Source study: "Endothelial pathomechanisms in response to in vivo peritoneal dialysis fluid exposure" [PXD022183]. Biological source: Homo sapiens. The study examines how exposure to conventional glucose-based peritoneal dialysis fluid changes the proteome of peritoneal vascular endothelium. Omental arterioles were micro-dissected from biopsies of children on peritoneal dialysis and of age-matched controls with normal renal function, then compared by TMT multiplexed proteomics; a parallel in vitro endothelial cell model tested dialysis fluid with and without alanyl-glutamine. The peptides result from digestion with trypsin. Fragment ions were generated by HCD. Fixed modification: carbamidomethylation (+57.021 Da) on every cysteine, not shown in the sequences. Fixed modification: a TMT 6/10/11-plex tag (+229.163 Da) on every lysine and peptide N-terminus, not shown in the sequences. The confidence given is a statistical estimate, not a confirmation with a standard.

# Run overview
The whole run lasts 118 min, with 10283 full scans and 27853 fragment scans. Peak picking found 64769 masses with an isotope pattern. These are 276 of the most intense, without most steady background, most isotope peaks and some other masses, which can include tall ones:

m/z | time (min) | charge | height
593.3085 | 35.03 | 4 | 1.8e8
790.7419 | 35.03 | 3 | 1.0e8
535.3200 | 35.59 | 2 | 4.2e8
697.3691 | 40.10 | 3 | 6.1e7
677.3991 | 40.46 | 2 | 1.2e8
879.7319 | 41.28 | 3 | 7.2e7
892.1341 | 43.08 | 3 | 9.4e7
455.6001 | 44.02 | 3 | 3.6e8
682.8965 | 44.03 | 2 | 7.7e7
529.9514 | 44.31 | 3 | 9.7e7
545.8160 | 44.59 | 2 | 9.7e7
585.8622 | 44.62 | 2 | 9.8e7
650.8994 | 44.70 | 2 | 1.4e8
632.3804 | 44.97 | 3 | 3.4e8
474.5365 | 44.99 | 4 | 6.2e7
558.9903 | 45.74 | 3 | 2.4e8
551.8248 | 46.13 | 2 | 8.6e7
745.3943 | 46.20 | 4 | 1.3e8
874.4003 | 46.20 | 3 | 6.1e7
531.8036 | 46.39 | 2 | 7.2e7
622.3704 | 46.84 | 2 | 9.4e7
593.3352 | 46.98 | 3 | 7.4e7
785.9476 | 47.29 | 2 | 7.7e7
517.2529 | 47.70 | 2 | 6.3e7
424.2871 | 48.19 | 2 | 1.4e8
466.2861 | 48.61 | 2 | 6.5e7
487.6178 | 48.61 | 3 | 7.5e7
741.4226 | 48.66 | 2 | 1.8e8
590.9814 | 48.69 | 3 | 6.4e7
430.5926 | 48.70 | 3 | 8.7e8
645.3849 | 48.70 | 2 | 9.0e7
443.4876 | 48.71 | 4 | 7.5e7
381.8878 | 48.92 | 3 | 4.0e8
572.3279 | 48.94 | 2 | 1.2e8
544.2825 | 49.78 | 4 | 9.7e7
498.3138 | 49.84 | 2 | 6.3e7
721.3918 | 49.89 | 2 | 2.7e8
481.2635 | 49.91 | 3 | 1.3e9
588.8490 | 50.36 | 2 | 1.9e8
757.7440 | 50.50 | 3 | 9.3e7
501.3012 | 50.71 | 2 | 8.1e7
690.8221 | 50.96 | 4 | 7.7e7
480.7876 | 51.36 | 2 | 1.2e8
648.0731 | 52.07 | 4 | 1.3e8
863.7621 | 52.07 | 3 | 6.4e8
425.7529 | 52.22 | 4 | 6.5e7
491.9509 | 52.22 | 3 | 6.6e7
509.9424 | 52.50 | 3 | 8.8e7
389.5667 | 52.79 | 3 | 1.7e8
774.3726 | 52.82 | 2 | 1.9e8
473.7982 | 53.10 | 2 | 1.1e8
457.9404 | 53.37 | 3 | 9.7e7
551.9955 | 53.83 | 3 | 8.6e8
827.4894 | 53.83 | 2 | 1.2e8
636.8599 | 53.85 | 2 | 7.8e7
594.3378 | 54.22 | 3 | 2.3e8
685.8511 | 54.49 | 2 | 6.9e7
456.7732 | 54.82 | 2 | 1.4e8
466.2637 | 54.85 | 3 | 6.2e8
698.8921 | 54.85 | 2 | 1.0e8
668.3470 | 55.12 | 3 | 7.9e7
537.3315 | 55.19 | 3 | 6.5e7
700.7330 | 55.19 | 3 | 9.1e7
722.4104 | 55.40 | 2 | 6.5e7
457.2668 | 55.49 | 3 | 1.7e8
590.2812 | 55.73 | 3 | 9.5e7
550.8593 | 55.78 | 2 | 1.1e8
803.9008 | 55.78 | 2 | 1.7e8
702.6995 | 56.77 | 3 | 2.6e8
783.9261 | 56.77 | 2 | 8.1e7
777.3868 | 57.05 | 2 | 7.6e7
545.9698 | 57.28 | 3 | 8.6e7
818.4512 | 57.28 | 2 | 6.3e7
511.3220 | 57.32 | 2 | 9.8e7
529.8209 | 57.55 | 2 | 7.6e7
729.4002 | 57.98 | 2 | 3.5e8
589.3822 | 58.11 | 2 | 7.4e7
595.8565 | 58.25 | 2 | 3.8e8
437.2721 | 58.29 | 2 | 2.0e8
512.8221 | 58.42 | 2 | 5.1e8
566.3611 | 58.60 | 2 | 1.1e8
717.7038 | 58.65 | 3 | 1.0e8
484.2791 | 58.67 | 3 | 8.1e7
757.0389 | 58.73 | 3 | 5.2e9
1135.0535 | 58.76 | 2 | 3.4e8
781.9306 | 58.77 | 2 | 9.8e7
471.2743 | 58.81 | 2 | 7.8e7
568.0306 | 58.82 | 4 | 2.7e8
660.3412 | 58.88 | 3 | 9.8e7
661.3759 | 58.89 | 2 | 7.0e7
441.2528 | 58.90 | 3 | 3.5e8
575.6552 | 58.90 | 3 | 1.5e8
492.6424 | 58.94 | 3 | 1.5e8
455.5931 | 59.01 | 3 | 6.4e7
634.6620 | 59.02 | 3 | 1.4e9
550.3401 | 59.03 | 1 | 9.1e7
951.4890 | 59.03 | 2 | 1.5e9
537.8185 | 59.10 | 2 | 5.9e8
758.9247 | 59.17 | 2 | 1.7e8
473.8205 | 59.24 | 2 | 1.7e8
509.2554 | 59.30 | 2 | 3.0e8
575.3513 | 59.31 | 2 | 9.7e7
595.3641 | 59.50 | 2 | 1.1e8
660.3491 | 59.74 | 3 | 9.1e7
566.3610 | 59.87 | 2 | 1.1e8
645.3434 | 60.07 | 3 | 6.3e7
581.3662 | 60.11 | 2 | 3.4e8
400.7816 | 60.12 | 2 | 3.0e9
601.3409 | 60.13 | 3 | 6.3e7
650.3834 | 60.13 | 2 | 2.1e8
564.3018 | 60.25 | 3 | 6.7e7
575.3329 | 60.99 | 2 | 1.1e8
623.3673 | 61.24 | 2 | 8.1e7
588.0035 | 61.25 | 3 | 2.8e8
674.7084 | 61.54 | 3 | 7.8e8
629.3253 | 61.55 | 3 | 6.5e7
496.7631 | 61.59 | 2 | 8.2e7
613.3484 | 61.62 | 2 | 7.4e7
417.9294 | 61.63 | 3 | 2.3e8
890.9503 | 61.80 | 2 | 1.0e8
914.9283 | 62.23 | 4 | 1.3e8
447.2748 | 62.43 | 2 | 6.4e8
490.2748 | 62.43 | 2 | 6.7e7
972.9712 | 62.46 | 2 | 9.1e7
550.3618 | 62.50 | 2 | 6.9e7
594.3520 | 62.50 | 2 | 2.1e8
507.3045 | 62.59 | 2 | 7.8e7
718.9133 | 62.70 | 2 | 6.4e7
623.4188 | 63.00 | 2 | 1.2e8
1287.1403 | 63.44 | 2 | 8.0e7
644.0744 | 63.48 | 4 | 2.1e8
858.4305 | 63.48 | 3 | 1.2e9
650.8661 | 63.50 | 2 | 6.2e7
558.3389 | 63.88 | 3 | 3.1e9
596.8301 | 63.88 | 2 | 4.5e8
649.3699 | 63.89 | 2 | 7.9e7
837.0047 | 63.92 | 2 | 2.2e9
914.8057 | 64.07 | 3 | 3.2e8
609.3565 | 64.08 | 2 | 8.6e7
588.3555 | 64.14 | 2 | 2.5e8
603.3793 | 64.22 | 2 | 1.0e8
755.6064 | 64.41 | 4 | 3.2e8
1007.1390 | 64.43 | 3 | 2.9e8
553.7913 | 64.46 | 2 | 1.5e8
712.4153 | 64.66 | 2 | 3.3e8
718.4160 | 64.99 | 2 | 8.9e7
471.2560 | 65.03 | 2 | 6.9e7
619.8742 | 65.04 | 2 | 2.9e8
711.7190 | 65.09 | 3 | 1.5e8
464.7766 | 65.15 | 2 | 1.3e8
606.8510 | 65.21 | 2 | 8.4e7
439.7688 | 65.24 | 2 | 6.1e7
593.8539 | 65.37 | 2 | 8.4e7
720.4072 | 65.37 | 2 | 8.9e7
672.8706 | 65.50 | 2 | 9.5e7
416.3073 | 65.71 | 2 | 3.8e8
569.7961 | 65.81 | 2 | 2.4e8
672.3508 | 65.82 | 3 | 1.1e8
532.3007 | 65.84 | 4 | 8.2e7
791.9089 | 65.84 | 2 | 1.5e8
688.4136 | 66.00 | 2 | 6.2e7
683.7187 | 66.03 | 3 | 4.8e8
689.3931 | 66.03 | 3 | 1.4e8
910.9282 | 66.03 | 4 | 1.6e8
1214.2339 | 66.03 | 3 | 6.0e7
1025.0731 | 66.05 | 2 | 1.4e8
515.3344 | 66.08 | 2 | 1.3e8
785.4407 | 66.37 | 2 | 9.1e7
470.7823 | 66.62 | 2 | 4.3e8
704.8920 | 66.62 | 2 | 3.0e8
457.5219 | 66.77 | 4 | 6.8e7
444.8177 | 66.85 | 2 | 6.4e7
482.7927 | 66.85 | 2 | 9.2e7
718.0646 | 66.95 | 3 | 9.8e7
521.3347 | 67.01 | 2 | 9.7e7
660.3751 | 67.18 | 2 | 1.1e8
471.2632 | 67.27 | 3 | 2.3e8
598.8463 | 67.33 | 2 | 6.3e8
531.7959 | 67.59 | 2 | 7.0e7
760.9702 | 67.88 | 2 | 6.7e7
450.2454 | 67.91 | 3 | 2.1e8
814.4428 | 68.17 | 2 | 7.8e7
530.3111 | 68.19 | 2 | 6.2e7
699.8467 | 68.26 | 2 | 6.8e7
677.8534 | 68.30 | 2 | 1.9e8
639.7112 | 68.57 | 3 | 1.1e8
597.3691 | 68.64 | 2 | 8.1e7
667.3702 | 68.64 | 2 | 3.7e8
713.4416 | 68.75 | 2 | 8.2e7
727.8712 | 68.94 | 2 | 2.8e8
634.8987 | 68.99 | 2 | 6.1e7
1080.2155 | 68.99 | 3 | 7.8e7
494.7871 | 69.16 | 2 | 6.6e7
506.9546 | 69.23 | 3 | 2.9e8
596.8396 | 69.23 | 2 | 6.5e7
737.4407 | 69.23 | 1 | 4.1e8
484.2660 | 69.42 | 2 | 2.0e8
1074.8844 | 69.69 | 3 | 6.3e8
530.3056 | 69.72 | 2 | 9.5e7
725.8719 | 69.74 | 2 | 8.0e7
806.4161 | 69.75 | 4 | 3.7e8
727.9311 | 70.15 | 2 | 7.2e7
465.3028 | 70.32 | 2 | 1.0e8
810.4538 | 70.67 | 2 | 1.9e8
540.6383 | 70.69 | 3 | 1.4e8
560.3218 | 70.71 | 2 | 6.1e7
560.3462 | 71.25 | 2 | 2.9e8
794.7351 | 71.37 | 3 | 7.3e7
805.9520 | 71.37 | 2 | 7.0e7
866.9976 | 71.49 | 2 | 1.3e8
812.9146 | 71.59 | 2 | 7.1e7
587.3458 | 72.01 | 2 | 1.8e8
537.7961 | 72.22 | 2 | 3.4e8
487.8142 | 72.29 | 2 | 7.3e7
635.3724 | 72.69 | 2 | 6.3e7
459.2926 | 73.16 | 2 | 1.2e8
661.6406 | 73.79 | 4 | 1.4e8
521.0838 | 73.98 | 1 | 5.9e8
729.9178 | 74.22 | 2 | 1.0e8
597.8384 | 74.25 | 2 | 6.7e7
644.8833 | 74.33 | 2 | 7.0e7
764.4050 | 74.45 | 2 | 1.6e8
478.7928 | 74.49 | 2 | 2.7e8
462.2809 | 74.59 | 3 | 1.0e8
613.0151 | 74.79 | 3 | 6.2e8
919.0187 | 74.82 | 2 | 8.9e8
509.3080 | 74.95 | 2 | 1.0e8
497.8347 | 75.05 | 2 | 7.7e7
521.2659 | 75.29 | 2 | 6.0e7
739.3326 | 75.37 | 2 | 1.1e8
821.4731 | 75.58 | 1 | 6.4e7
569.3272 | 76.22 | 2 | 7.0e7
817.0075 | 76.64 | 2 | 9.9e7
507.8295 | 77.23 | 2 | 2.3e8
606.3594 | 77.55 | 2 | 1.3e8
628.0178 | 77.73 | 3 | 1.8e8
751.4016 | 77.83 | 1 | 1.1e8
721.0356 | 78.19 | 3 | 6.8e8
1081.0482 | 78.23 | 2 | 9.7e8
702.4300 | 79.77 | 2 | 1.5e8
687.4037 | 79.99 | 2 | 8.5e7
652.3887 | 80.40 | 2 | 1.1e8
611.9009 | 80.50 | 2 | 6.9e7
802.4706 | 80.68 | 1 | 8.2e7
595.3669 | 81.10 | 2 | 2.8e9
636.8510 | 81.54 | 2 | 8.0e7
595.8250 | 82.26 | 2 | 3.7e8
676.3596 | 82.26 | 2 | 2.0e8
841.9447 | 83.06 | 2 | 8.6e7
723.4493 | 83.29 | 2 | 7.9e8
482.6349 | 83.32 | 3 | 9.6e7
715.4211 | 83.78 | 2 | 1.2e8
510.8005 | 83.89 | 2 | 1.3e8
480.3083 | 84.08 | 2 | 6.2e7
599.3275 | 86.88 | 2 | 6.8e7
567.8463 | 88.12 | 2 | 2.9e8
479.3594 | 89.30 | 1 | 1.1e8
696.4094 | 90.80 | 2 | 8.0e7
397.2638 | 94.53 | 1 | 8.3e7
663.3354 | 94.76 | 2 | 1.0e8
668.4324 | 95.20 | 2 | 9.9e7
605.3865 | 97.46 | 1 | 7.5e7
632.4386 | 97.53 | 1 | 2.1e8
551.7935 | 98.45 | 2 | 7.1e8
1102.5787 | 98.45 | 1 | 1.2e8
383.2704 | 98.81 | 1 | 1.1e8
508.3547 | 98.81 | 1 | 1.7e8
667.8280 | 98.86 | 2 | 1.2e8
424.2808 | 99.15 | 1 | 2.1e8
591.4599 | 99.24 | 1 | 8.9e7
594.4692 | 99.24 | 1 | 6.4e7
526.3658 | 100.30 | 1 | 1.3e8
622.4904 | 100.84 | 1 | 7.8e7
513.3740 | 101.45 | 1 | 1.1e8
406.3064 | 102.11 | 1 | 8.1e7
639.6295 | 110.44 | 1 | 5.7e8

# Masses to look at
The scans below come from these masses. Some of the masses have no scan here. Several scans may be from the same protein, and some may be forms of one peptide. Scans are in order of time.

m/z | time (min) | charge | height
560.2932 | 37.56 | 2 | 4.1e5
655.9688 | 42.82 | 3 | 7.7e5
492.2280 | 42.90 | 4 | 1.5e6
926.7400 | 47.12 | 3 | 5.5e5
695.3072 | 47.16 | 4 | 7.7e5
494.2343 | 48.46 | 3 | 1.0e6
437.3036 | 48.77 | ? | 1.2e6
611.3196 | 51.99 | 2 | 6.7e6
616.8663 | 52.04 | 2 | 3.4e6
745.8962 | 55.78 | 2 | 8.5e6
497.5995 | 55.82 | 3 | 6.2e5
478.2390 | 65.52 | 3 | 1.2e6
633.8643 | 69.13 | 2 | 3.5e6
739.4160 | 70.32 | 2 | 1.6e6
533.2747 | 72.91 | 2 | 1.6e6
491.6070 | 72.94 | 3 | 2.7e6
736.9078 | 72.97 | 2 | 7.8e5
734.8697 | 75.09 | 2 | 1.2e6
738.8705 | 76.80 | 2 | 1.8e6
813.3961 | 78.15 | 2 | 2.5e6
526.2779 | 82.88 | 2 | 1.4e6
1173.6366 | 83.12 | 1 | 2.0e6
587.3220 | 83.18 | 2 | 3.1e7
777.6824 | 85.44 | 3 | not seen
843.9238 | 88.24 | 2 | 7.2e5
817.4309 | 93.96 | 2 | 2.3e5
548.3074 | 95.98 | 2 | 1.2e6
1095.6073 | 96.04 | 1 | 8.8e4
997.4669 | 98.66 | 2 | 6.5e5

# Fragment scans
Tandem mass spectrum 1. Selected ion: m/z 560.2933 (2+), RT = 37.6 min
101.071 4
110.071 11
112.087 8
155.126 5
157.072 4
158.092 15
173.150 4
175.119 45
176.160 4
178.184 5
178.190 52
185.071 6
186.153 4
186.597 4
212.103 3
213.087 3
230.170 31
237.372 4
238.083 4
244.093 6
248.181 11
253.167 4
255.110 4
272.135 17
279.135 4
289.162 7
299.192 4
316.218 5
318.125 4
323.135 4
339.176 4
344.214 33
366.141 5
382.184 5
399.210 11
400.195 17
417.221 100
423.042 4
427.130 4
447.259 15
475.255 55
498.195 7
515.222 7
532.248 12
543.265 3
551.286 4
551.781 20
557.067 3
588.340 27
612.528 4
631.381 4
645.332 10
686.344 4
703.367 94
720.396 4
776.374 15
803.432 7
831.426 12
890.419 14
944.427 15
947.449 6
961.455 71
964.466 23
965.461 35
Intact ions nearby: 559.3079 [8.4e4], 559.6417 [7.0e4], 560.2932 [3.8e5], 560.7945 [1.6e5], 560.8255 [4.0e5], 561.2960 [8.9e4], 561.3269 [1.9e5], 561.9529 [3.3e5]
Possible peptides:
  NMIDQNR - high
Protein: Myosin regulatory light polypeptide 9 (MYL9, P24844) (or a close relative)
Labelled peaks: y3 (417.221), b4 (703.367), b2 (475.255), y1 (175.119), b1 (344.214), cleaved tag (230.170), b3 (588.340), prec-17^2+ (551.781), y3-17 (400.195), y2-17 (272.135), y1-17 (158.092), y6 (776.374), a2 (447.259), b5 (831.426), y4 (532.248), y3-18 (399.210), y5 (645.332), immonium R-17 (112.087), a5 (803.432), y4-17 (515.222), y2 (289.162), internal DQ (244.093), a1 (316.218), b4-17 (686.344), immonium Q (101.071), prec-18^2+ (551.286)

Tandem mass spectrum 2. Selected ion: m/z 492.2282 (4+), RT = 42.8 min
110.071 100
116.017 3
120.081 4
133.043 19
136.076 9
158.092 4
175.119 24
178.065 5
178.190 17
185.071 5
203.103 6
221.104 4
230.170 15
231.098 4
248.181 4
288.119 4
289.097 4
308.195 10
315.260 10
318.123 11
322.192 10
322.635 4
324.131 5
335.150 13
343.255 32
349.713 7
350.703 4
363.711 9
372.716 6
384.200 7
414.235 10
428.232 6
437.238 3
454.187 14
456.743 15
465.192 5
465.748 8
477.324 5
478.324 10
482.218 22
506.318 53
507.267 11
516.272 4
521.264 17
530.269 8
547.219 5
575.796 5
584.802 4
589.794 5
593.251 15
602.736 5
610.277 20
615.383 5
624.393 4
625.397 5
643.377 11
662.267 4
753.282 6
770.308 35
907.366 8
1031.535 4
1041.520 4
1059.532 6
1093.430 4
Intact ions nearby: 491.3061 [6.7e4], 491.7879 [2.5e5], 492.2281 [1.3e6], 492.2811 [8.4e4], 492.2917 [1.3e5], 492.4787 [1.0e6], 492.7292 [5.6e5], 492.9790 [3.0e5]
Possible peptides:
  LYHTEGEHCQFCR - high
Protein: Laminin subunit beta-1 (LAMB1, P07942)
Labelled peaks: immonium H (110.071), b2 (506.318), y5 (770.308), b1 (343.255), y1 (175.119), y3 (482.218), y4 (610.277), immonium C(cam) (133.043), b7-18^2+ (521.264), cleaved tag (230.170), b6-18^2+ (456.743), y4-17 (593.251), y6^2+ (454.187), y2 (335.150), y2-17 (318.123), b3 (643.377), b3^2+ (322.192), a1 (315.260), a2 (478.324), b4-18^2+ (363.711), immonium Y (136.076), b6^2+ (465.748), b7^2+ (530.269), y6 (907.366), b7 (1059.532), b4^2+ (372.716), b5-18^2+ (428.232), internal TE-28 (203.103), y5-17 (753.282), y3-17 (465.192), a3 (615.383), b8-18^2+ (589.794), y9-18^2+ (602.736), y8^2+ (547.219), internal GEH (324.131), internal CQ (289.097), immonium F (120.081), y8 (1093.430), internal TE (231.098), y10^2+ (662.267), internal TEG (288.119), a7 (1031.535), b7-18 (1041.520), y1-17 (158.092), b5^2+ (437.238)

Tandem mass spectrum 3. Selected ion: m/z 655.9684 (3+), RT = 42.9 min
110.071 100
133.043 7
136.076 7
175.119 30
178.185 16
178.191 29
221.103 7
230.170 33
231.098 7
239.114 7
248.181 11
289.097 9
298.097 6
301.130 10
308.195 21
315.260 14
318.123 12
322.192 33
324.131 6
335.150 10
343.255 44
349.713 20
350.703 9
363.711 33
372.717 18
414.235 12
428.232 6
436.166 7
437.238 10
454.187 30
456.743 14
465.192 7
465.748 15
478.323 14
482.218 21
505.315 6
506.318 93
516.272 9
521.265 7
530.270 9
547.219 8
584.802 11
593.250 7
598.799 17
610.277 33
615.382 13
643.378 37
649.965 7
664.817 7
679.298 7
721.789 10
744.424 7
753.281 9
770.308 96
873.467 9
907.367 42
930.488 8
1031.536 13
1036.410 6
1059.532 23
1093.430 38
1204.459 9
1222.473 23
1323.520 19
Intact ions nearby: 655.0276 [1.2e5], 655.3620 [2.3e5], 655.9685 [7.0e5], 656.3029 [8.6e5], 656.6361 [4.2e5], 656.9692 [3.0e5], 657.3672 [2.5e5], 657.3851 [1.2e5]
Same neutral mass as scan 2, in a different charge state and at about the same time. Recurring here: that scan's y2, y3, y4, y5, y6, y6^2+, y8 and y8^2+.
Possible peptides:
  LYHTEGEHCQFCR - high
Protein: Laminin subunit beta-1 (LAMB1, P07942)
Labelled peaks: immonium H (110.071), y5 (770.308), b2 (506.318), b1 (343.255), y6 (907.367), y8 (1093.430), b3 (643.378), cleaved tag (230.170), b4-18^2+ (363.711), b3^2+ (322.192), y4 (610.277), y1 (175.119), y6^2+ (454.187), b7 (1059.532), y9 (1222.473), y3 (482.218), y10 (1323.520), b4^2+ (372.717), b8^2+ (598.799), b6^2+ (465.748), a2 (478.323), b6-18^2+ (456.743), a1 (315.260), a3 (615.382), a7 (1031.536), y2-17 (318.123), y2 (335.150), b5^2+ (437.238), internal YH (301.130), y11-18^2+ (721.789), y5-17 (753.281), b5 (873.467), internal CQ (289.097), b7^2+ (530.270), y9-18 (1204.459), b6 (930.488), y8^2+ (547.219), immonium C(cam) (133.043), prec-18^3+ (649.965), internal HT-18 (221.103), y4-17 (593.250), b4 (744.424), b7-18^2+ (521.265), immonium Y (136.076), internal TE (231.098), internal CQF (436.166), y3-17 (465.192), internal HT (239.114), b5-18^2+ (428.232), internal HC (298.097), internal GEH (324.131), y7 (1036.410)

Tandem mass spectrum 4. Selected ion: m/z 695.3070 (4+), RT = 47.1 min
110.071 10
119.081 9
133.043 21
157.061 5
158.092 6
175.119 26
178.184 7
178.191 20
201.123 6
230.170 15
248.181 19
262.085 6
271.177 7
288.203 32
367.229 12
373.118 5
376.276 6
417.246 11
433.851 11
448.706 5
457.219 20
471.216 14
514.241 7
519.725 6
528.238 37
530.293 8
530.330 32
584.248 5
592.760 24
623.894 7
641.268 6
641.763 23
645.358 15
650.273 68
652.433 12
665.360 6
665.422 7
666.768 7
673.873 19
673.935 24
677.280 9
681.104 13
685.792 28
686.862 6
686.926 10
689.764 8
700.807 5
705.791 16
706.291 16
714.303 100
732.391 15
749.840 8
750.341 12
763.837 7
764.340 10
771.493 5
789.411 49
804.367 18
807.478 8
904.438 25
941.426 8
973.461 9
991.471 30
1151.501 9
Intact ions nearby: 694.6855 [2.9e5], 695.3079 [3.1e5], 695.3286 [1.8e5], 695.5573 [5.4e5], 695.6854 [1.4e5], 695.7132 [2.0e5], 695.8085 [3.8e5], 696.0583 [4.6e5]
Possible peptides:
  HYCNHNEDAGVTCSDGSDLELR - high
Protein: Scavenger receptor cysteine-rich type 1 protein M130 (CD163, Q86VB7)
Labelled peaks: b10^2+ (714.303), b8^2+ (650.273), y7 (789.411), b6^2+ (528.238), y2 (288.203), y4 (530.330), y9 (991.471), b9^2+ (685.792), y1 (175.119), y8 (904.438), b7^2+ (592.760), b8-17^2+ (641.763), immonium C(cam) (133.043), b4 (804.367), b10-17^2+ isotope (706.291), b10-17^2+ (705.791), cleaved tag (230.170), y6 (732.391), y5 (645.358), b5^2+ (471.216), b1 (367.229), b8^3+ (433.851), y3 (417.246), immonium H (110.071), b11^2+ isotope (764.340), y9-18 (973.461), b9-17^2+ (677.280), y10 (1151.501), b5 (941.426), b2 (530.293), b11^2+ (763.837), y2-17 (271.177), b6-17^2+ (519.725), y1-17 (158.092), internal TC (262.085), internal VT (201.123), b8-18^2+ (641.268), b7-17^2+ (584.248)

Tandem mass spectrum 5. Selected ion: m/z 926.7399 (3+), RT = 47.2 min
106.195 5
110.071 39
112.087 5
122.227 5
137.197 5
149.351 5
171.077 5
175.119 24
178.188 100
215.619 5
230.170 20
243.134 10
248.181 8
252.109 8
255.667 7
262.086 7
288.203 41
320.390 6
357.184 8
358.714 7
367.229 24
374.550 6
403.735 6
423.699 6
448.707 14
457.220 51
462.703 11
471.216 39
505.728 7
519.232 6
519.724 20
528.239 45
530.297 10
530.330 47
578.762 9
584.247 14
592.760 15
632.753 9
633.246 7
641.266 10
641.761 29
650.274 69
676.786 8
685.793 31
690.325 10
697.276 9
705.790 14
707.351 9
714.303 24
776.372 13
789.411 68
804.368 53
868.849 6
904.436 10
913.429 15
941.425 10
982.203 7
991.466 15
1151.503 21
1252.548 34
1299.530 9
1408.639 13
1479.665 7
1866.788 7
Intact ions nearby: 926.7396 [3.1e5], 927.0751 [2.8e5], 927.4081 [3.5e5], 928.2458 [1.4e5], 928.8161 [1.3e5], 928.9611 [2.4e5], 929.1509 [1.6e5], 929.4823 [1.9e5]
The same neutral mass as scan 4, in a different charge state and at about the same time. Shared peaks include that scan's b10^2+, y1, y2, y4, y7, y8, y9 and y10.
Possible peptides:
  HYCNHNEDAGVTCSDGSDLELR - high
Protein: Scavenger receptor cysteine-rich type 1 protein M130 (CD163, Q86VB7)
Labelled peaks: b8^2+ (650.274), y7 (789.411), b4 (804.368), y4 (530.330), b6^2+ (528.239), y2 (288.203), b5^2+ (471.216), immonium H (110.071), y11 (1252.548), b9^2+ (685.793), b8-17^2+ (641.761), y1 (175.119), b10^2+ (714.303), b1 (367.229), y10 (1151.503), b6-17^2+ (519.724), cleaved tag (230.170), y9 (991.466), b7^2+ (592.760), a5 (913.429), b10-17^2+ (705.790), b7-17^2+ (584.247), y13 (1408.639), a4 (776.372), b5-17^2+ (462.703), b5 (941.425), b2 (530.297), b8-18^2+ (641.266), b3 (690.325), internal LE (243.134), y8 (904.436), b8 (1299.530), b9-18^2+ (676.786), internal NH (252.109), y14 (1479.665), internal TC (262.086), b6-18^2+ (519.232), immonium R-17 (112.087)

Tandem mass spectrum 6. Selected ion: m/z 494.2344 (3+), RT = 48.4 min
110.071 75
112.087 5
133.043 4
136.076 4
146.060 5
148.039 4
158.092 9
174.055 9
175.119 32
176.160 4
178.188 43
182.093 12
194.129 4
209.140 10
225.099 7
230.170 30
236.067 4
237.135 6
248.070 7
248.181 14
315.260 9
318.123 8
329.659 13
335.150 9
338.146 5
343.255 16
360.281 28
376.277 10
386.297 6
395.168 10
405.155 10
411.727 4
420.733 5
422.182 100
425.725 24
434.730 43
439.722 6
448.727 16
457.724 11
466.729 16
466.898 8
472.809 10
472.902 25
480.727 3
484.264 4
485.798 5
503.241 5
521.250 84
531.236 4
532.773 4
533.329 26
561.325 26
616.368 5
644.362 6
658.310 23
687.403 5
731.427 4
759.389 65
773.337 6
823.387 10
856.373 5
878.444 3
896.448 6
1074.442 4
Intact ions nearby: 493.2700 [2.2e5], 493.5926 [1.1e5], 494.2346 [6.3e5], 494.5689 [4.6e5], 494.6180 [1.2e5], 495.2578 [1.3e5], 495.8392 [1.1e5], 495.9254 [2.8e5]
Possible peptides:
  IW(+31.99)M(+15.99)DHVSCR - fairly high
Protein: Scavenger receptor cysteine-rich type 1 protein M130 (CD163, Q86VB7)
Labelled peaks: y3 (422.182), y4 (521.250), immonium H (110.071), b4-64 (759.389), y1 (175.119), cleaved tag (230.170), b2 (561.325), a2 (533.329), prec-64^3+ (472.902), y5 (658.310), b1 (343.255), y5^2+ (329.659), y3-17 (405.155), internal HV-28 (209.140), b4 (823.387), y2 (335.150), y1-17 (158.092), a1 (315.260), y2-17 (318.123), internal SC (248.070), y6 (773.337), internal HV (237.135), b3-64 (644.362), b5-64 (896.448), immonium R-17 (112.087), y7-64 (856.373), y4-18 (503.241), y8-64 (1074.442), immonium C(cam) (133.043), b5^2+ (480.727)

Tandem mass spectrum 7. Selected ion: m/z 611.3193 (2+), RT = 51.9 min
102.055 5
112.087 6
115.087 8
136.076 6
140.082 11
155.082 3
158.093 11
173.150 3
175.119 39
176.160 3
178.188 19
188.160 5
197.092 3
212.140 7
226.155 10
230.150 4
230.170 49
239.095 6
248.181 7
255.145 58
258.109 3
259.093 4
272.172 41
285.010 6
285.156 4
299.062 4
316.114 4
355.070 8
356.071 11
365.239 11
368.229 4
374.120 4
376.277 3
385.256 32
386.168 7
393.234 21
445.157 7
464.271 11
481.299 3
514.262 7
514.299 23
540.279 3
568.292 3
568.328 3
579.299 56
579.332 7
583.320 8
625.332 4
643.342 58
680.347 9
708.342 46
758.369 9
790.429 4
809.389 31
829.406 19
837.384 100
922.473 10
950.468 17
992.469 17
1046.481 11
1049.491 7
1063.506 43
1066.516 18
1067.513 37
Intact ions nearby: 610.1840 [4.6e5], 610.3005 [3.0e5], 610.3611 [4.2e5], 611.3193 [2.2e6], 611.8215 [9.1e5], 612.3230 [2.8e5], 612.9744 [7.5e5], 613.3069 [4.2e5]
Possible peptides:
  YADEEIPR - high
Protein: Filamin-B (FLNB, O75369)
Labelled peaks: b5 (837.384), y2-17 (255.145), y5 (643.342), b3 (579.299), cleaved tag (230.170), b4 (708.342), y2 (272.172), y1 (175.119), y3 (385.256), a5 (809.389), y4 (514.299), b1 (393.234), y7 (829.406), b6 (950.468), a1 (365.239), b2 (464.271), y1-17 (158.093), a6 (922.473), a4 (680.347), y6 (758.369), internal ADEE (445.157), immonium R-17 (112.087), immonium Y (136.076), immonium E (102.055), internal EE (259.093), internal DEE (374.120), y3-17 (368.229), y5-18 (625.332), internal ADE (316.114)

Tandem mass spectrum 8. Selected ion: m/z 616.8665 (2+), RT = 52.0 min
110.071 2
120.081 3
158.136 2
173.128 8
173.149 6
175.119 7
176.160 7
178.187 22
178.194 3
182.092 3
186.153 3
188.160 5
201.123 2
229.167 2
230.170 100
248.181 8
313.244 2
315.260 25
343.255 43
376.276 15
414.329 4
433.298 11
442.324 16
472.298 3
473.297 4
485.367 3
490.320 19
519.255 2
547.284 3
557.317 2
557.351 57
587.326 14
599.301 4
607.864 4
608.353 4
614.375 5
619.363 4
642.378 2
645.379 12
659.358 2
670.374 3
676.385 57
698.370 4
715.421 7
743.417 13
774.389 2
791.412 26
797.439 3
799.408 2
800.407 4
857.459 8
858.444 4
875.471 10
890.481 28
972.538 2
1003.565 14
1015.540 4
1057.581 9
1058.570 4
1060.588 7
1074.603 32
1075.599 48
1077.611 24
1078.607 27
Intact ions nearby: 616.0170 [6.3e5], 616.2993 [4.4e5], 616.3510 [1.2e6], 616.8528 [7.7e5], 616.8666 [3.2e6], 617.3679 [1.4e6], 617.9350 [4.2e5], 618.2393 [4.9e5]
Possible peptides:
  LVDGENK - high
Protein: Scavenger receptor cysteine-rich type 1 protein M130 (CD163, Q86VB7)
Labelled peaks: cleaved tag (230.170), y4 (676.385), b3 (557.351), b1 (343.255), y6 (890.481), y5 (791.412), a1 (315.260), y2 (490.320), b2 (442.324), y1 (376.276), b5 (743.417), b6 (857.459), a5 (715.421), b4 (614.375), prec-18^2+ (607.864), y3 (619.363), prec-17^2+ (608.353), y2-17 (473.297), a2 (414.329), y4-17 (659.358), y5-17 (774.389)

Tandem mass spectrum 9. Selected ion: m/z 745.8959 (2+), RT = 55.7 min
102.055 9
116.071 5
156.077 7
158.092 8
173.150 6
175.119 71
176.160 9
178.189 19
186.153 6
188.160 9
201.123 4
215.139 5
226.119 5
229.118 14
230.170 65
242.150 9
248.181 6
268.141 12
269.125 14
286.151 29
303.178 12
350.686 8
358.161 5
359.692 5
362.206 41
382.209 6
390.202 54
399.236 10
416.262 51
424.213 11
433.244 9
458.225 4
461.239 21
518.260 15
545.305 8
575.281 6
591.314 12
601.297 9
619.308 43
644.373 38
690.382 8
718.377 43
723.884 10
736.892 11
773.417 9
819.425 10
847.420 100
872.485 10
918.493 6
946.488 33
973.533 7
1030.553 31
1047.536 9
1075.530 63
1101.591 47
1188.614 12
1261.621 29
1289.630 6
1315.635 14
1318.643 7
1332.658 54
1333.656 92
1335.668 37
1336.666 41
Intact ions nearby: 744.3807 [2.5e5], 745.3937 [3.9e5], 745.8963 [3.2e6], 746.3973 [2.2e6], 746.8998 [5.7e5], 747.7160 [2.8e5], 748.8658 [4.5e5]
Possible peptides:
  CAGTVEVEIQR - high
Protein: Scavenger receptor cysteine-rich type 1 protein M130 (CD163, Q86VB7)
Labelled peaks: b6 (847.420), y1 (175.119), cleaved tag (230.170), b8 (1075.530), b1 (390.202), y3 (416.262), y10 (1101.591), b5 (718.377), b4 (619.308), a1 (362.206), y5 (644.373), b7 (946.488), y9 (1030.553), y2-17 (286.151), b2 (461.239), b3 (518.260), internal VE (229.118), y2 (303.178), b9 (1188.614), a4 (591.314), prec-18^2+ (736.892), y7 (872.485), a6 (819.425), y3-17 (399.236), y6 (773.417), b4-18 (601.297), internal IQ (242.150), a2 (433.244), a8 (1047.536), immonium E (102.055), y4 (545.305), y1-17 (158.092), a5 (690.382), y8 (973.533), a7 (918.493), internal EVE (358.161), internal TV (201.123)

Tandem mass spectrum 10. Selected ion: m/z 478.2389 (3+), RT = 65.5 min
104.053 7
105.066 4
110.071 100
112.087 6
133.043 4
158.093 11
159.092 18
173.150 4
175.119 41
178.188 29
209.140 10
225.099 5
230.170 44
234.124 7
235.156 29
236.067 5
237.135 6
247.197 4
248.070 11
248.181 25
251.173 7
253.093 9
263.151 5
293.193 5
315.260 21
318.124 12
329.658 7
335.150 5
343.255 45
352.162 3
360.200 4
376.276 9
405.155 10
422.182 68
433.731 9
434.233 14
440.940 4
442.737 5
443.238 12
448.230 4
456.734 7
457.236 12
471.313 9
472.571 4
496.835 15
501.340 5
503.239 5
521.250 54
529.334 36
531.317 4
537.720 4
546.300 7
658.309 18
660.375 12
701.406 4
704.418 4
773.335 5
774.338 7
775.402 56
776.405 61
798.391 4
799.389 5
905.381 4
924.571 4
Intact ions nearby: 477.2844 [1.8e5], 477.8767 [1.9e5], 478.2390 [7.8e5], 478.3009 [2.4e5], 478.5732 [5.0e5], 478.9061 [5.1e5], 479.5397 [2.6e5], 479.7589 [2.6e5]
Compared with scan 6, the neutral mass is about 47.99 Da lighter. The peaks in common include that scan's b1, y1, y2, y3, y4, y5, y5^2+ and y6. Shifted by that mass, divided by the ion's charge: scan 6's b4 to 775.402, b5^2+ to 456.734.
Possible peptides:
  IWMDHVSCR - high
Protein: Scavenger receptor cysteine-rich type 1 protein M130 (CD163, Q86VB7)
Labelled peaks: immonium H (110.071), y3 (422.182), b4 (775.402), y4 (521.250), b1 (343.255), cleaved tag (230.170), y1 (175.119), b2 (529.334), a1 (315.260), immonium W (159.092), y5 (658.309), b3 (660.375), y2-17 (318.124), y1-17 (158.093), internal SC (248.070), y3-17 (405.155), internal HV-28 (209.140), internal DH (253.093), y5^2+ (329.658), immonium M (104.053), b5^2+ (456.734), immonium R-17 (112.087), internal HV (237.135), y6 (773.335), internal DH-28 (225.099), y2 (335.150), y4-18 (503.239), a2 (501.340), immonium C(cam) (133.043), internal DHV (352.162)

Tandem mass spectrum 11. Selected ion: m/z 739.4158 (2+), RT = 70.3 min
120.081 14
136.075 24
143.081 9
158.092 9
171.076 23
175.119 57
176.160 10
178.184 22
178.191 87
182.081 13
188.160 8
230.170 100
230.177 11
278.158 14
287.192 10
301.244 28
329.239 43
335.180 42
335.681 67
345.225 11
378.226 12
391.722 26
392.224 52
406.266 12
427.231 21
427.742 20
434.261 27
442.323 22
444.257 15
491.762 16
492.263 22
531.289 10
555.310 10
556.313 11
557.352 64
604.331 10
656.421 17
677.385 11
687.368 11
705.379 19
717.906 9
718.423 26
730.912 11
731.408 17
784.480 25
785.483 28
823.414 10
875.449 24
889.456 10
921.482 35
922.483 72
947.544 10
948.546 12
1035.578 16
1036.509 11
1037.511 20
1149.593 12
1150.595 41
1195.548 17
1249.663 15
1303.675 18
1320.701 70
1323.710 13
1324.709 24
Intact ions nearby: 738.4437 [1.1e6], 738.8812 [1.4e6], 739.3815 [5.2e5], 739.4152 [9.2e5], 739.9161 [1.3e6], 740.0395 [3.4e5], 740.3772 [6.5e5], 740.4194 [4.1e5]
Possible peptides:
  VLDVQYSPTAR - high
Protein: Cell adhesion molecule 4 (CADM4, Q8NFZ8)
Labelled peaks: cleaved tag (230.170), b3 (557.352), y1 (175.119), b1 (329.239), y8 (921.482), a1 (301.244), b5 (784.480), immonium Y (136.075), b2 (442.323), y4-17 (427.231), b4 (656.421), y4 (444.257), b6 isotope (948.546), y10 (1149.593), y9 (1036.509), b6 (947.544), y5 (531.289), y1-17 (158.092)

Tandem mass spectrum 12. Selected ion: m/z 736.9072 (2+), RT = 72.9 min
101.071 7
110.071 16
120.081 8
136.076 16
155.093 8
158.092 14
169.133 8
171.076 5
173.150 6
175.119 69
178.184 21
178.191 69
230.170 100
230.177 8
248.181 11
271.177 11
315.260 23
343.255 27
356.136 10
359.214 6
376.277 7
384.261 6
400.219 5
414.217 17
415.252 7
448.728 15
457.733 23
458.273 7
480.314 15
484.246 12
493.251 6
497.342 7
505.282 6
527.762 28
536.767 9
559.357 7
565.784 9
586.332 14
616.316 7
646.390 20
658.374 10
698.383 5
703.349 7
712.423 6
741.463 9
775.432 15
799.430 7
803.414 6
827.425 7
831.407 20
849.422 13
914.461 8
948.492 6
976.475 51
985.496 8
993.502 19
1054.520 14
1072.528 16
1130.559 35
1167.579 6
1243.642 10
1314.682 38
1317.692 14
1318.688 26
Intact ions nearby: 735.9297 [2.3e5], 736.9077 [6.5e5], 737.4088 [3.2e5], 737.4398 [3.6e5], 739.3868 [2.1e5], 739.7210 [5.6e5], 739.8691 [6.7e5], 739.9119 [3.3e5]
Possible peptides:
  IHW(+31.99)ESASLLR - fairly high
Protein: Complement C3 (C3, P01024)
Labelled peaks: cleaved tag (230.170), y1 (175.119), y8-17 (976.475), y9 (1130.559), b7-18^2+ (527.762), b1 (343.255), b5^2+ (457.733), a1 (315.260), y6 (646.390), y8 (993.502), immonium H (110.071), b7 (1072.528), b5-18^2+ (448.728), b2 (480.314), y7 (775.432), b7-18 (1054.520), y1-17 (158.092), b6-18^2+ (484.246), y2-17 (271.177), internal HW(+31.99) (356.136), y9^2+ (565.784), b7^2+ (536.767), b5 (914.461), b6 (985.496), b4 (827.425), a4 (799.430), y5 (559.357), b6^2+ (493.251), y3-17 (384.261), b3 (698.383)

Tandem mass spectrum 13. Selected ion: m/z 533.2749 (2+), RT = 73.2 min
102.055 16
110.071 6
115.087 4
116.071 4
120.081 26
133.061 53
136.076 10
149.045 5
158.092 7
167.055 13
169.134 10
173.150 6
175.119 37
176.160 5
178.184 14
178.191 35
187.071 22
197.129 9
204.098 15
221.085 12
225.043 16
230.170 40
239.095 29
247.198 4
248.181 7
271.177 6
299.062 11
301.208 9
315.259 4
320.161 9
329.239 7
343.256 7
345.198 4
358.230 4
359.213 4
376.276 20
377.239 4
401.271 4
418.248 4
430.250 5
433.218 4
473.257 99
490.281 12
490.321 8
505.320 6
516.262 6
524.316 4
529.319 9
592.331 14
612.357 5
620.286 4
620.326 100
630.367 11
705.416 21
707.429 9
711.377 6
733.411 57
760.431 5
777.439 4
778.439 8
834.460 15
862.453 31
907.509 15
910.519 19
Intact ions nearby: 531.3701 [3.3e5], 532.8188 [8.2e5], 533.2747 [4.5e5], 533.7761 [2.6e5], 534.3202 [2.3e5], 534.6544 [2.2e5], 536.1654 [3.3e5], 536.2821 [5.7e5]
Possible peptides:
  AGDFLEAN - high
Protein: Complement C3 (C3, P01024)
Labelled peaks: b4 (620.326), b3 (473.257), b5 (733.411), y1 (133.061), cleaved tag (230.170), b6 (862.453), immonium F (120.081), y2-17 (187.071), a5 (705.416), immonium E (102.055), y2 (204.098), a6 (834.460), a4 (592.331), b1 (301.208), b2 (358.230)

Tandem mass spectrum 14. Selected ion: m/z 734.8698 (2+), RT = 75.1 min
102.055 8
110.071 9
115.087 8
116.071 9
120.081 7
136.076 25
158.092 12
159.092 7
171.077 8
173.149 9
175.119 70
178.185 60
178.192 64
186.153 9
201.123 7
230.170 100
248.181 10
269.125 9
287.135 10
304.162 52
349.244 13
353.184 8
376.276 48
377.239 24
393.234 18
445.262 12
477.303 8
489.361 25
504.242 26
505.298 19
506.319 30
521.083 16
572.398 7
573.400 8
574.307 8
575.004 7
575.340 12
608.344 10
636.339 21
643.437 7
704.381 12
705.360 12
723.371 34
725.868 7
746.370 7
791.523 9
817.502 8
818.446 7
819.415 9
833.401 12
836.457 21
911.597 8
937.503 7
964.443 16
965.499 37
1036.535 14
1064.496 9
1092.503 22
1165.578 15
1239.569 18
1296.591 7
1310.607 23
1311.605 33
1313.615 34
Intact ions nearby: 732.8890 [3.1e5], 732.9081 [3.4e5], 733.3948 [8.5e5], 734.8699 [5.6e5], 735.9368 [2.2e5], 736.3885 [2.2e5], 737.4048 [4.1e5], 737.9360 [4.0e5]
Possible peptides:
  FQMSLEAEER - high
Protein: Laminin subunit beta-1 (LAMB1, P07942)
Labelled peaks: cleaved tag (230.170), y1 (175.119), y2 (304.162), b6 (965.499), b4 (723.371), y4 (504.242), b1 (377.239), y9 (1092.503), b5 (836.457), b3 (636.339), b2 (505.298), y8 (964.443), b8 (1165.578), b7 (1036.535), a1 (349.244), y7 (833.401), b4-18 (705.360), y1-17 (158.092), y2-17 (287.135), a3 (608.344), immonium E (102.055), a2 (477.303), a6 (937.503), y6 (746.370), immonium F (120.081), b5-18 (818.446), internal SL (201.123), prec-18^2+ (725.868)

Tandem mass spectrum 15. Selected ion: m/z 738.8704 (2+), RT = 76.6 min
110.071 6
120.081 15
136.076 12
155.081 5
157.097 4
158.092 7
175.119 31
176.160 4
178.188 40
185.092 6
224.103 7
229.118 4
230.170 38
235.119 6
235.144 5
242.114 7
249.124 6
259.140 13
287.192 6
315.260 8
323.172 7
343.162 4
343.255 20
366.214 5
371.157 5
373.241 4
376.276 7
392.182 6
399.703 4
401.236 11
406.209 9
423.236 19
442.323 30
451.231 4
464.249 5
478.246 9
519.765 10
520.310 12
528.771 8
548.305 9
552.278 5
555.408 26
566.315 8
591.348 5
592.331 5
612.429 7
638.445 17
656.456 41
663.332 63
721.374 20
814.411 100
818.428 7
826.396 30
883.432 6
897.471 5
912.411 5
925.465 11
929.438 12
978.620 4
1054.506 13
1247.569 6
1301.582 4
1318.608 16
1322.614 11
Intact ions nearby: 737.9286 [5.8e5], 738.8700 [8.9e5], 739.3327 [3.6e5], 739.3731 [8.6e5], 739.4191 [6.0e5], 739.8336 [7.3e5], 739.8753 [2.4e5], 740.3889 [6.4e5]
Possible peptides:
  GNFN(+0.98)YVEFTR - high
Protein: Myosin regulatory light polypeptide 9 (MYL9, P24844)
Labelled peaks: y6 (814.411), b4 (663.332), cleaved tag (230.170), y1 (175.119), b5 (826.396), y3 (423.236), immonium F (120.081), b7 (1054.506), y2-17 (259.140), a3 (520.310), y7 (929.438), immonium Y (136.076), b6 (925.465), b2 (401.236), b3 (548.305), y3-17 (406.209), y1-17 (158.092), internal FT (249.124), internal YVE (392.182), b1 (287.192), a6 (897.471), y7-17 (912.411), y4 (552.278), a2 (373.241), internal VE (229.118)

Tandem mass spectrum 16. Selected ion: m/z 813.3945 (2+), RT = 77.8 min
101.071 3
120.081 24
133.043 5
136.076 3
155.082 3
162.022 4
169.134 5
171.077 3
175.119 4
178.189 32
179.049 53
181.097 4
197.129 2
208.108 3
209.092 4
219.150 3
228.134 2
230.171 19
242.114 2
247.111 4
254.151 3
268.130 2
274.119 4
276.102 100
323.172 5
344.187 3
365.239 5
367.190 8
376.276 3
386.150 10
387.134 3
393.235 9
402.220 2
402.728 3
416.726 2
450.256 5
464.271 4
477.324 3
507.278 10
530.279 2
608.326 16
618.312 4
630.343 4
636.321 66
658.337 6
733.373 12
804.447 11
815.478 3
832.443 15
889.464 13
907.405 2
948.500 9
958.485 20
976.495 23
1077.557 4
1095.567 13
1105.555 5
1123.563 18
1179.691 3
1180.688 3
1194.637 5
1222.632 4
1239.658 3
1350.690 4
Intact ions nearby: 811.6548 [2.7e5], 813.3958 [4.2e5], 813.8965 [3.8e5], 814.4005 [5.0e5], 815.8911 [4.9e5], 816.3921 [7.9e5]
Possible peptides:
  YGGEPVGSFVQPC - high
Protein: Glycogen debranching enzyme (AGL, P35573)
Labelled peaks: y2 (276.102), b4 (636.321), y1 (179.049), immonium F (120.081), b8 (976.495), b8-18 (958.485), cleaved tag (230.171), b9 (1123.563), a4 (608.326), b6 (832.443), b7 (889.464), a9 (1095.567), b5 (733.373), a6 (804.447), y3-18 (386.150), b3 (507.278), a8 (948.500), b1 (393.235), a10 (1194.637), immonium C(cam) (133.043), b9-18 (1105.555), b2 (450.256), a1 (365.239), internal PV-28 (169.134), b10 (1222.632), b11 (1350.690), b4-18 (618.312), internal PVG (254.151), y3-17 (387.134), immonium Y (136.076), immonium Q (101.071), internal VQ (228.134), internal PV (197.129)

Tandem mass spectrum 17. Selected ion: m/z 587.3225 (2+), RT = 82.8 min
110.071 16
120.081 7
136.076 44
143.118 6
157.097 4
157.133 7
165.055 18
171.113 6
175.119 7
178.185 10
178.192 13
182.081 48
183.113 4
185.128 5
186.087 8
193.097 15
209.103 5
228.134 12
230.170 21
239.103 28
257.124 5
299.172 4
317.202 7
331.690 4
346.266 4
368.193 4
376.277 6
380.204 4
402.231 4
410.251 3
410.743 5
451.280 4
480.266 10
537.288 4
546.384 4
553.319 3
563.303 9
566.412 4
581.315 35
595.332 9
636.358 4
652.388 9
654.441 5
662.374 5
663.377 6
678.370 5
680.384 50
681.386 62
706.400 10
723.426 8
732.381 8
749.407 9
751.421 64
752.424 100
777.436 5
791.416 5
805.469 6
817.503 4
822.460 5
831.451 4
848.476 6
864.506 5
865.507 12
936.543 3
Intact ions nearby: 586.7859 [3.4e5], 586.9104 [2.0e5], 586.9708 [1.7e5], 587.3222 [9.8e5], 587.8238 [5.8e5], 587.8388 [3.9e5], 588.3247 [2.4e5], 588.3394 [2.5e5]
Possible peptides:
  SYTVAIAGY - high
Protein: Complement C3 (C3, P01024)
Labelled peaks: b5 (751.421), b4 (680.384), y1 (182.081), immonium Y (136.076), b3 (581.315), y2 (239.103), cleaved tag (230.170), b2 (480.266), b3-18 (563.303), a4 (652.388), a5 (723.426), b1 (317.202), b4-18 (662.374), b6 (864.506), a3 (553.319)

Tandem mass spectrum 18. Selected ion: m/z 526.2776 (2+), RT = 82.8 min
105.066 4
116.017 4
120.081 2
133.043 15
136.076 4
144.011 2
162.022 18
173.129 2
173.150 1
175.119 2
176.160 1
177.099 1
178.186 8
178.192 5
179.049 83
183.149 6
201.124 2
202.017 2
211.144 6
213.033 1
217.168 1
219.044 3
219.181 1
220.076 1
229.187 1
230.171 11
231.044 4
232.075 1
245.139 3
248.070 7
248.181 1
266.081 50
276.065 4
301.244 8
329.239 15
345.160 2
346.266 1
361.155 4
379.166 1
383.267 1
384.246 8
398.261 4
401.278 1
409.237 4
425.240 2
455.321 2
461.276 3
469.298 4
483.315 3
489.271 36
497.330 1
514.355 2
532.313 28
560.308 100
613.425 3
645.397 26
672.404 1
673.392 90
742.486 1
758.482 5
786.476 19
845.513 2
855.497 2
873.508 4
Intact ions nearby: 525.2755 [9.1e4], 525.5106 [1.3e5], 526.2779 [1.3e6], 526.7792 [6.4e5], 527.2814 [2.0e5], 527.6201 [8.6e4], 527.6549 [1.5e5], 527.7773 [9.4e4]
Possible peptides:
  VCALLSC - high
Protein: Aldo-keto reductase family 1 member B1 (AKR1B1, P15121)
Labelled peaks: b3 (560.308), b4 (673.392), y1 (179.049), y2 (266.081), b2 (489.271), a3 (532.313), a4 (645.397), b5 (786.476), b1 (329.239), immonium C(cam) (133.043), cleaved tag (230.171), a1 (301.244), y2-18 (248.070), a5 (758.482), y3-18 (361.155), b6 (873.508), a2 (461.276), a6 (845.513), internal LS (201.124), b6-18 (855.497), internal CAL (345.160), internal LS-28 (173.129), internal CA (232.075), y3 (379.166)

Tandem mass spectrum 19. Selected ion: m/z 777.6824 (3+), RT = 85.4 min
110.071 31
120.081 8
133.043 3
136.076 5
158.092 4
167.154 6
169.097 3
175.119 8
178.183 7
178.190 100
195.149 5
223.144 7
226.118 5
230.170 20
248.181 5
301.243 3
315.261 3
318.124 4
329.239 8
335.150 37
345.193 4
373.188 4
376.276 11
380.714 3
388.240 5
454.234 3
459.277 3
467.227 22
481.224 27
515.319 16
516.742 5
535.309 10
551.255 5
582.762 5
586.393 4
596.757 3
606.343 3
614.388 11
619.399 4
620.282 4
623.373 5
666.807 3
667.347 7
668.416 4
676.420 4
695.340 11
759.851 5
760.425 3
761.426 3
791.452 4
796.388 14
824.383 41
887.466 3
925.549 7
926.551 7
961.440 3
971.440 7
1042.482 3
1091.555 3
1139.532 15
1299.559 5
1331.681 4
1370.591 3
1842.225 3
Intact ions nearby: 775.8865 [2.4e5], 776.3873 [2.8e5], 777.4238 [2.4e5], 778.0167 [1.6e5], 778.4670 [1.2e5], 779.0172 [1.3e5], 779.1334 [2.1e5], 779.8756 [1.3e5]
Possible peptides:
  GTFCEHACPAGFFGLDCR - high
Protein: Multiple epidermal growth factor-like domains protein 6 (MEGF6, O75095)
Labelled peaks: b5 (824.383), y2 (335.150), immonium H (110.071), b6^2+ (481.224), cleaved tag (230.170), y10 (1139.532), a5 (796.388), b4 (695.340), b3 (535.309), immonium F (120.081), y1 (175.119), a4 (667.347), y8 (971.440), internal PAG (226.118), b7^2+ (516.742), y11 (1299.559), b2 (388.240), y1-17 (158.092), y5 (620.282), y2-17 (318.124), internal PAGF (373.188), y9 (1042.482), immonium C(cam) (133.043), y12 (1370.591), b8^2+ (596.757), b6 (961.440)

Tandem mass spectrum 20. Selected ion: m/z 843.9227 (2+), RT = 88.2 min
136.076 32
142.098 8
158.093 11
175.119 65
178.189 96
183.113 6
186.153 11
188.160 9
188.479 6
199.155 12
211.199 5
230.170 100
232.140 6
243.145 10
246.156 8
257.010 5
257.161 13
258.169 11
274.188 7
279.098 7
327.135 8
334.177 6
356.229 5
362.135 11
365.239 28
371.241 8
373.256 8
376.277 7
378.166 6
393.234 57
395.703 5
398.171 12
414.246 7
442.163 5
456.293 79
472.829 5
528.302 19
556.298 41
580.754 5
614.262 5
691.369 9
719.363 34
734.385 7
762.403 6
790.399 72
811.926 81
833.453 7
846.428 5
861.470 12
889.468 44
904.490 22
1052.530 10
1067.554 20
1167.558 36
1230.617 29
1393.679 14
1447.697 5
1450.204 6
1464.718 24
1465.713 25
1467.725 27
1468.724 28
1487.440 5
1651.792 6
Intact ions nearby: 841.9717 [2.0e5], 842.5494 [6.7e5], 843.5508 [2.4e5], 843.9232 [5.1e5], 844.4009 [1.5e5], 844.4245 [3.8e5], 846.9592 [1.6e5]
Possible peptides:
  YYYAVYDM(+15.99)VVR - high
Protein: Laminin subunit beta-1 (LAMB1, P07942)
Labelled peaks: cleaved tag (230.170), prec-64^2+ (811.926), y4-64 (456.293), b4 (790.399), y1 (175.119), b1 (393.234), b5 (889.468), b2 (556.298), b7 (1167.558), b3 (719.363), immonium Y (136.076), y10-64 (1230.617), a1 (365.239), y8-64 (904.490), y9-64 (1067.554), a2 (528.302), y2-17 (257.161), internal YYA (398.171), a5 (861.470), y1-17 (158.093), b6 (1052.530), a3 (691.369), y3 (373.256), y7-64 (833.453), y6-64 (734.385), y2 (274.188), internal VYD (378.166), a4 (762.403), internal YAV (334.177), y3-17 (356.229)

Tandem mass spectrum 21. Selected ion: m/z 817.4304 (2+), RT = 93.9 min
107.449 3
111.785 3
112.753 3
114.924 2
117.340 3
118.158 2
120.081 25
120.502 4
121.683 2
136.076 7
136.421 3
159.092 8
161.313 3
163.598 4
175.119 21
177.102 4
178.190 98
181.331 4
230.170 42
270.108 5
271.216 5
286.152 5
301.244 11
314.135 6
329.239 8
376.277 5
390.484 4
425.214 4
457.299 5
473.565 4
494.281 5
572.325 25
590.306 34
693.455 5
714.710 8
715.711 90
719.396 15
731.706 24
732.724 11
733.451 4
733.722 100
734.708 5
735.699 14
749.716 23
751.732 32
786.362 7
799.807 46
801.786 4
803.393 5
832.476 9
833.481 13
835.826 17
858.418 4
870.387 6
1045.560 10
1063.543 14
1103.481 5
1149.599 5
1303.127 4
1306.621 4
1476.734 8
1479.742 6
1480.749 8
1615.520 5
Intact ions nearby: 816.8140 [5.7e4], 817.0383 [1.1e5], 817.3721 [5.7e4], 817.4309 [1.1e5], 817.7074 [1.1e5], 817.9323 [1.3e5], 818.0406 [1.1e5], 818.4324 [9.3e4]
Possible peptides:
  VQDFIPDTWQR - medium
Protein: Probable ATP-dependent RNA helicase DDX60 (DDX60, Q8IY21), if the peptide is right
Labelled peaks: cleaved tag (230.170), y4 (590.306), immonium F (120.081), b3 (572.325), y1 (175.119), b4 (719.396), a1 (301.244), b5 (832.476), b1 (329.239), immonium W (159.092), b2 (457.299), y2-17 (286.152)

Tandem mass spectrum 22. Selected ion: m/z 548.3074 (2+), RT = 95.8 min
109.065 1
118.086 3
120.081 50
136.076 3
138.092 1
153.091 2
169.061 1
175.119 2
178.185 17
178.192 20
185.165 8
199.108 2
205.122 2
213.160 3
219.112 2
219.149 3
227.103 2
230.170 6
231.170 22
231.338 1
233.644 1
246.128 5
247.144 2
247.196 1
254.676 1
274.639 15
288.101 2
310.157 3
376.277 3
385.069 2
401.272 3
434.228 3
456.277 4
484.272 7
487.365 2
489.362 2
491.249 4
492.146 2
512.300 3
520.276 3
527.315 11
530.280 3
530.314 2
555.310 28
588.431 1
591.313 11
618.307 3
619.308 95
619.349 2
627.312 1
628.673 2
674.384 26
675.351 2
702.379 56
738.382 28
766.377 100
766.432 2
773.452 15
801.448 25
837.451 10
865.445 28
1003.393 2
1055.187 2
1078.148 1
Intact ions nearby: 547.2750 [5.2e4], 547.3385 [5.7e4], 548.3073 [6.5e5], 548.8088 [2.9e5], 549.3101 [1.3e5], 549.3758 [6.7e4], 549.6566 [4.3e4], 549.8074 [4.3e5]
Possible peptides:
  GM(+15.99)GGAFVLV - high
Protein: ADP/ATP translocase 3 (SLC25A6, P12236) (or a close relative)
Labelled peaks: b6 (766.377), b5 (619.308), b6-64 (702.379), immonium F (120.081), b7 (865.445), a6 (738.382), b5-64 (555.310), b7-64 (801.448), y2 (231.170), a5 (591.313), a7 (837.451), b4-64 (484.272), cleaved tag (230.170), b3 (491.249), y1 (118.086), b2 (434.228), y2-18 (213.160), internal FV-28 (219.149), internal FV (247.144), internal AF (219.112)

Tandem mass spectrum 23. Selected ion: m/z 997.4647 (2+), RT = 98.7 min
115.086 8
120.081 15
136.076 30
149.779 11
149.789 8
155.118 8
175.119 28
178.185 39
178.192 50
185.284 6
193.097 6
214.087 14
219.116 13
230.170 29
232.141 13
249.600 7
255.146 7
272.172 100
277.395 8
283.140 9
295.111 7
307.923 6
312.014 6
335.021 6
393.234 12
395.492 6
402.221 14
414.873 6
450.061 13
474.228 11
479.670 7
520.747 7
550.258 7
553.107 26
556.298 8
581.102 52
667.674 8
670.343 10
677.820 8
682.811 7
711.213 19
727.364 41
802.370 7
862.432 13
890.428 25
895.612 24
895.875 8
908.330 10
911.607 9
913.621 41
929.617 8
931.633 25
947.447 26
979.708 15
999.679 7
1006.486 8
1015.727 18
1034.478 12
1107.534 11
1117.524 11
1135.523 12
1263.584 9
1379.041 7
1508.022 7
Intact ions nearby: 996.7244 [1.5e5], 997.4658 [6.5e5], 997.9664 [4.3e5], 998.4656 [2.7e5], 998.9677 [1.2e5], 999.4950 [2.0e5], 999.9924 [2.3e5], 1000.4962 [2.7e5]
Possible peptides:
  YYGGGYGSTQATFM(+15.99)VF - high
Protein: Complement C3 (C3, P01024)
Labelled peaks: b5 (727.364), immonium Y (136.076), cleaved tag (230.170), b7 (947.447), b6 (890.428), immonium F (120.081), a6 (862.432), b1 (393.234), b9 (1135.523), b8 (1034.478), a9 (1107.534), b9-18 (1117.524), b4 (670.343), b10 (1263.584), b2 (556.298), a8 (1006.486)

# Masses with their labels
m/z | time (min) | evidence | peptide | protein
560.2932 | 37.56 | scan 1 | NMIDQNR | MYL9 (or a close relative)
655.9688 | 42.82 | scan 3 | LYHTEGEHCQFCR | LAMB1
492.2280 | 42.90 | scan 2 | LYHTEGEHCQFCR | LAMB1
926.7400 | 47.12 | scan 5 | HYCNHNEDAGVTCSDGSDLELR | CD163
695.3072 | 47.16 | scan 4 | HYCNHNEDAGVTCSDGSDLELR | CD163
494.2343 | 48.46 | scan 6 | IW(+31.99)M(+15.99)DHVSCR | CD163
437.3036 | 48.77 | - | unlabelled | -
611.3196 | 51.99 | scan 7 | YADEEIPR | FLNB
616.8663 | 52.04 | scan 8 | LVDGENK | CD163
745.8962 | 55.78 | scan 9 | CAGTVEVEIQR | CD163
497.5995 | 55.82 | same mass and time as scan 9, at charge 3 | CAGTVEVEIQR | CD163
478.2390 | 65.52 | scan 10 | IWMDHVSCR | CD163
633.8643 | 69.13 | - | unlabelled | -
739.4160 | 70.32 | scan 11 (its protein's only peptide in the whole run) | VLDVQYSPTAR | CADM4 (rests on one peptide)
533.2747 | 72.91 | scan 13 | AGDFLEAN | C3
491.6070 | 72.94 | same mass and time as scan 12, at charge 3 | IHW(+31.99)ESASLLR | C3
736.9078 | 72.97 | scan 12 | IHW(+31.99)ESASLLR | C3
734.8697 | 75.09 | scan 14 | FQMSLEAEER | LAMB1
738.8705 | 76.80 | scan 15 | GNFN(+0.98)YVEFTR | MYL9
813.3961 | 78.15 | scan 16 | YGGEPVGSFVQPC | AGL
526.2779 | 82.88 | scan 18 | VCALLSC | AKR1B1
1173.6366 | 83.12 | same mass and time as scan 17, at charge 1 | SYTVAIAGY | C3
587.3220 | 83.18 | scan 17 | SYTVAIAGY | C3
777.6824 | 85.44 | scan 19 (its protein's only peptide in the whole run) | GTFCEHACPAGFFGLDCR | MEGF6 (rests on one peptide)
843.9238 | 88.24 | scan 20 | YYYAVYDM(+15.99)VVR | LAMB1
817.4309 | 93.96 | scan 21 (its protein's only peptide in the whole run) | VQDFIPDTWQR (uncertain) | DDX60, if the peptide is right (rests on one peptide)
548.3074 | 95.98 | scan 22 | GM(+15.99)GGAFVLV | SLC25A6 (or a close relative)
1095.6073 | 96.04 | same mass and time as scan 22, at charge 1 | GM(+15.99)GGAFVLV | SLC25A6 (or a close relative)
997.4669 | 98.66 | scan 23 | YYGGGYGSTQATFM(+15.99)VF | C3

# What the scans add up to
- Scans 1 and 15: 2 peptides of Myosin regulatory light polypeptide 9 (MYL9, P24844). These scans cover residues 39-45 and 152-161 of its 172 residues. 1 of the peptides could also come from a close relative.
- Scans 2, 3, 14 and 20: 3 peptides of Laminin subunit beta-1 (LAMB1, P07942). These scans cover residues 258-268, 1001-1013 and 1325-1334 of its 1786 residues.
- Scans 4, 5, 6, 8, 9 and 10: 4 peptides of Scavenger receptor cysteine-rich type 1 protein M130 (CD163, Q86VB7). These scans cover residues 53-59, 113-121, 353-374 and 382-392 of its 1156 residues.
- Scans 12, 13, 17 and 23: 4 peptides of Complement C3 (C3, P01024). These scans cover residues 1172-1179, 1186-1194, 1261-1276 and 1311-1320 of its 1663 residues.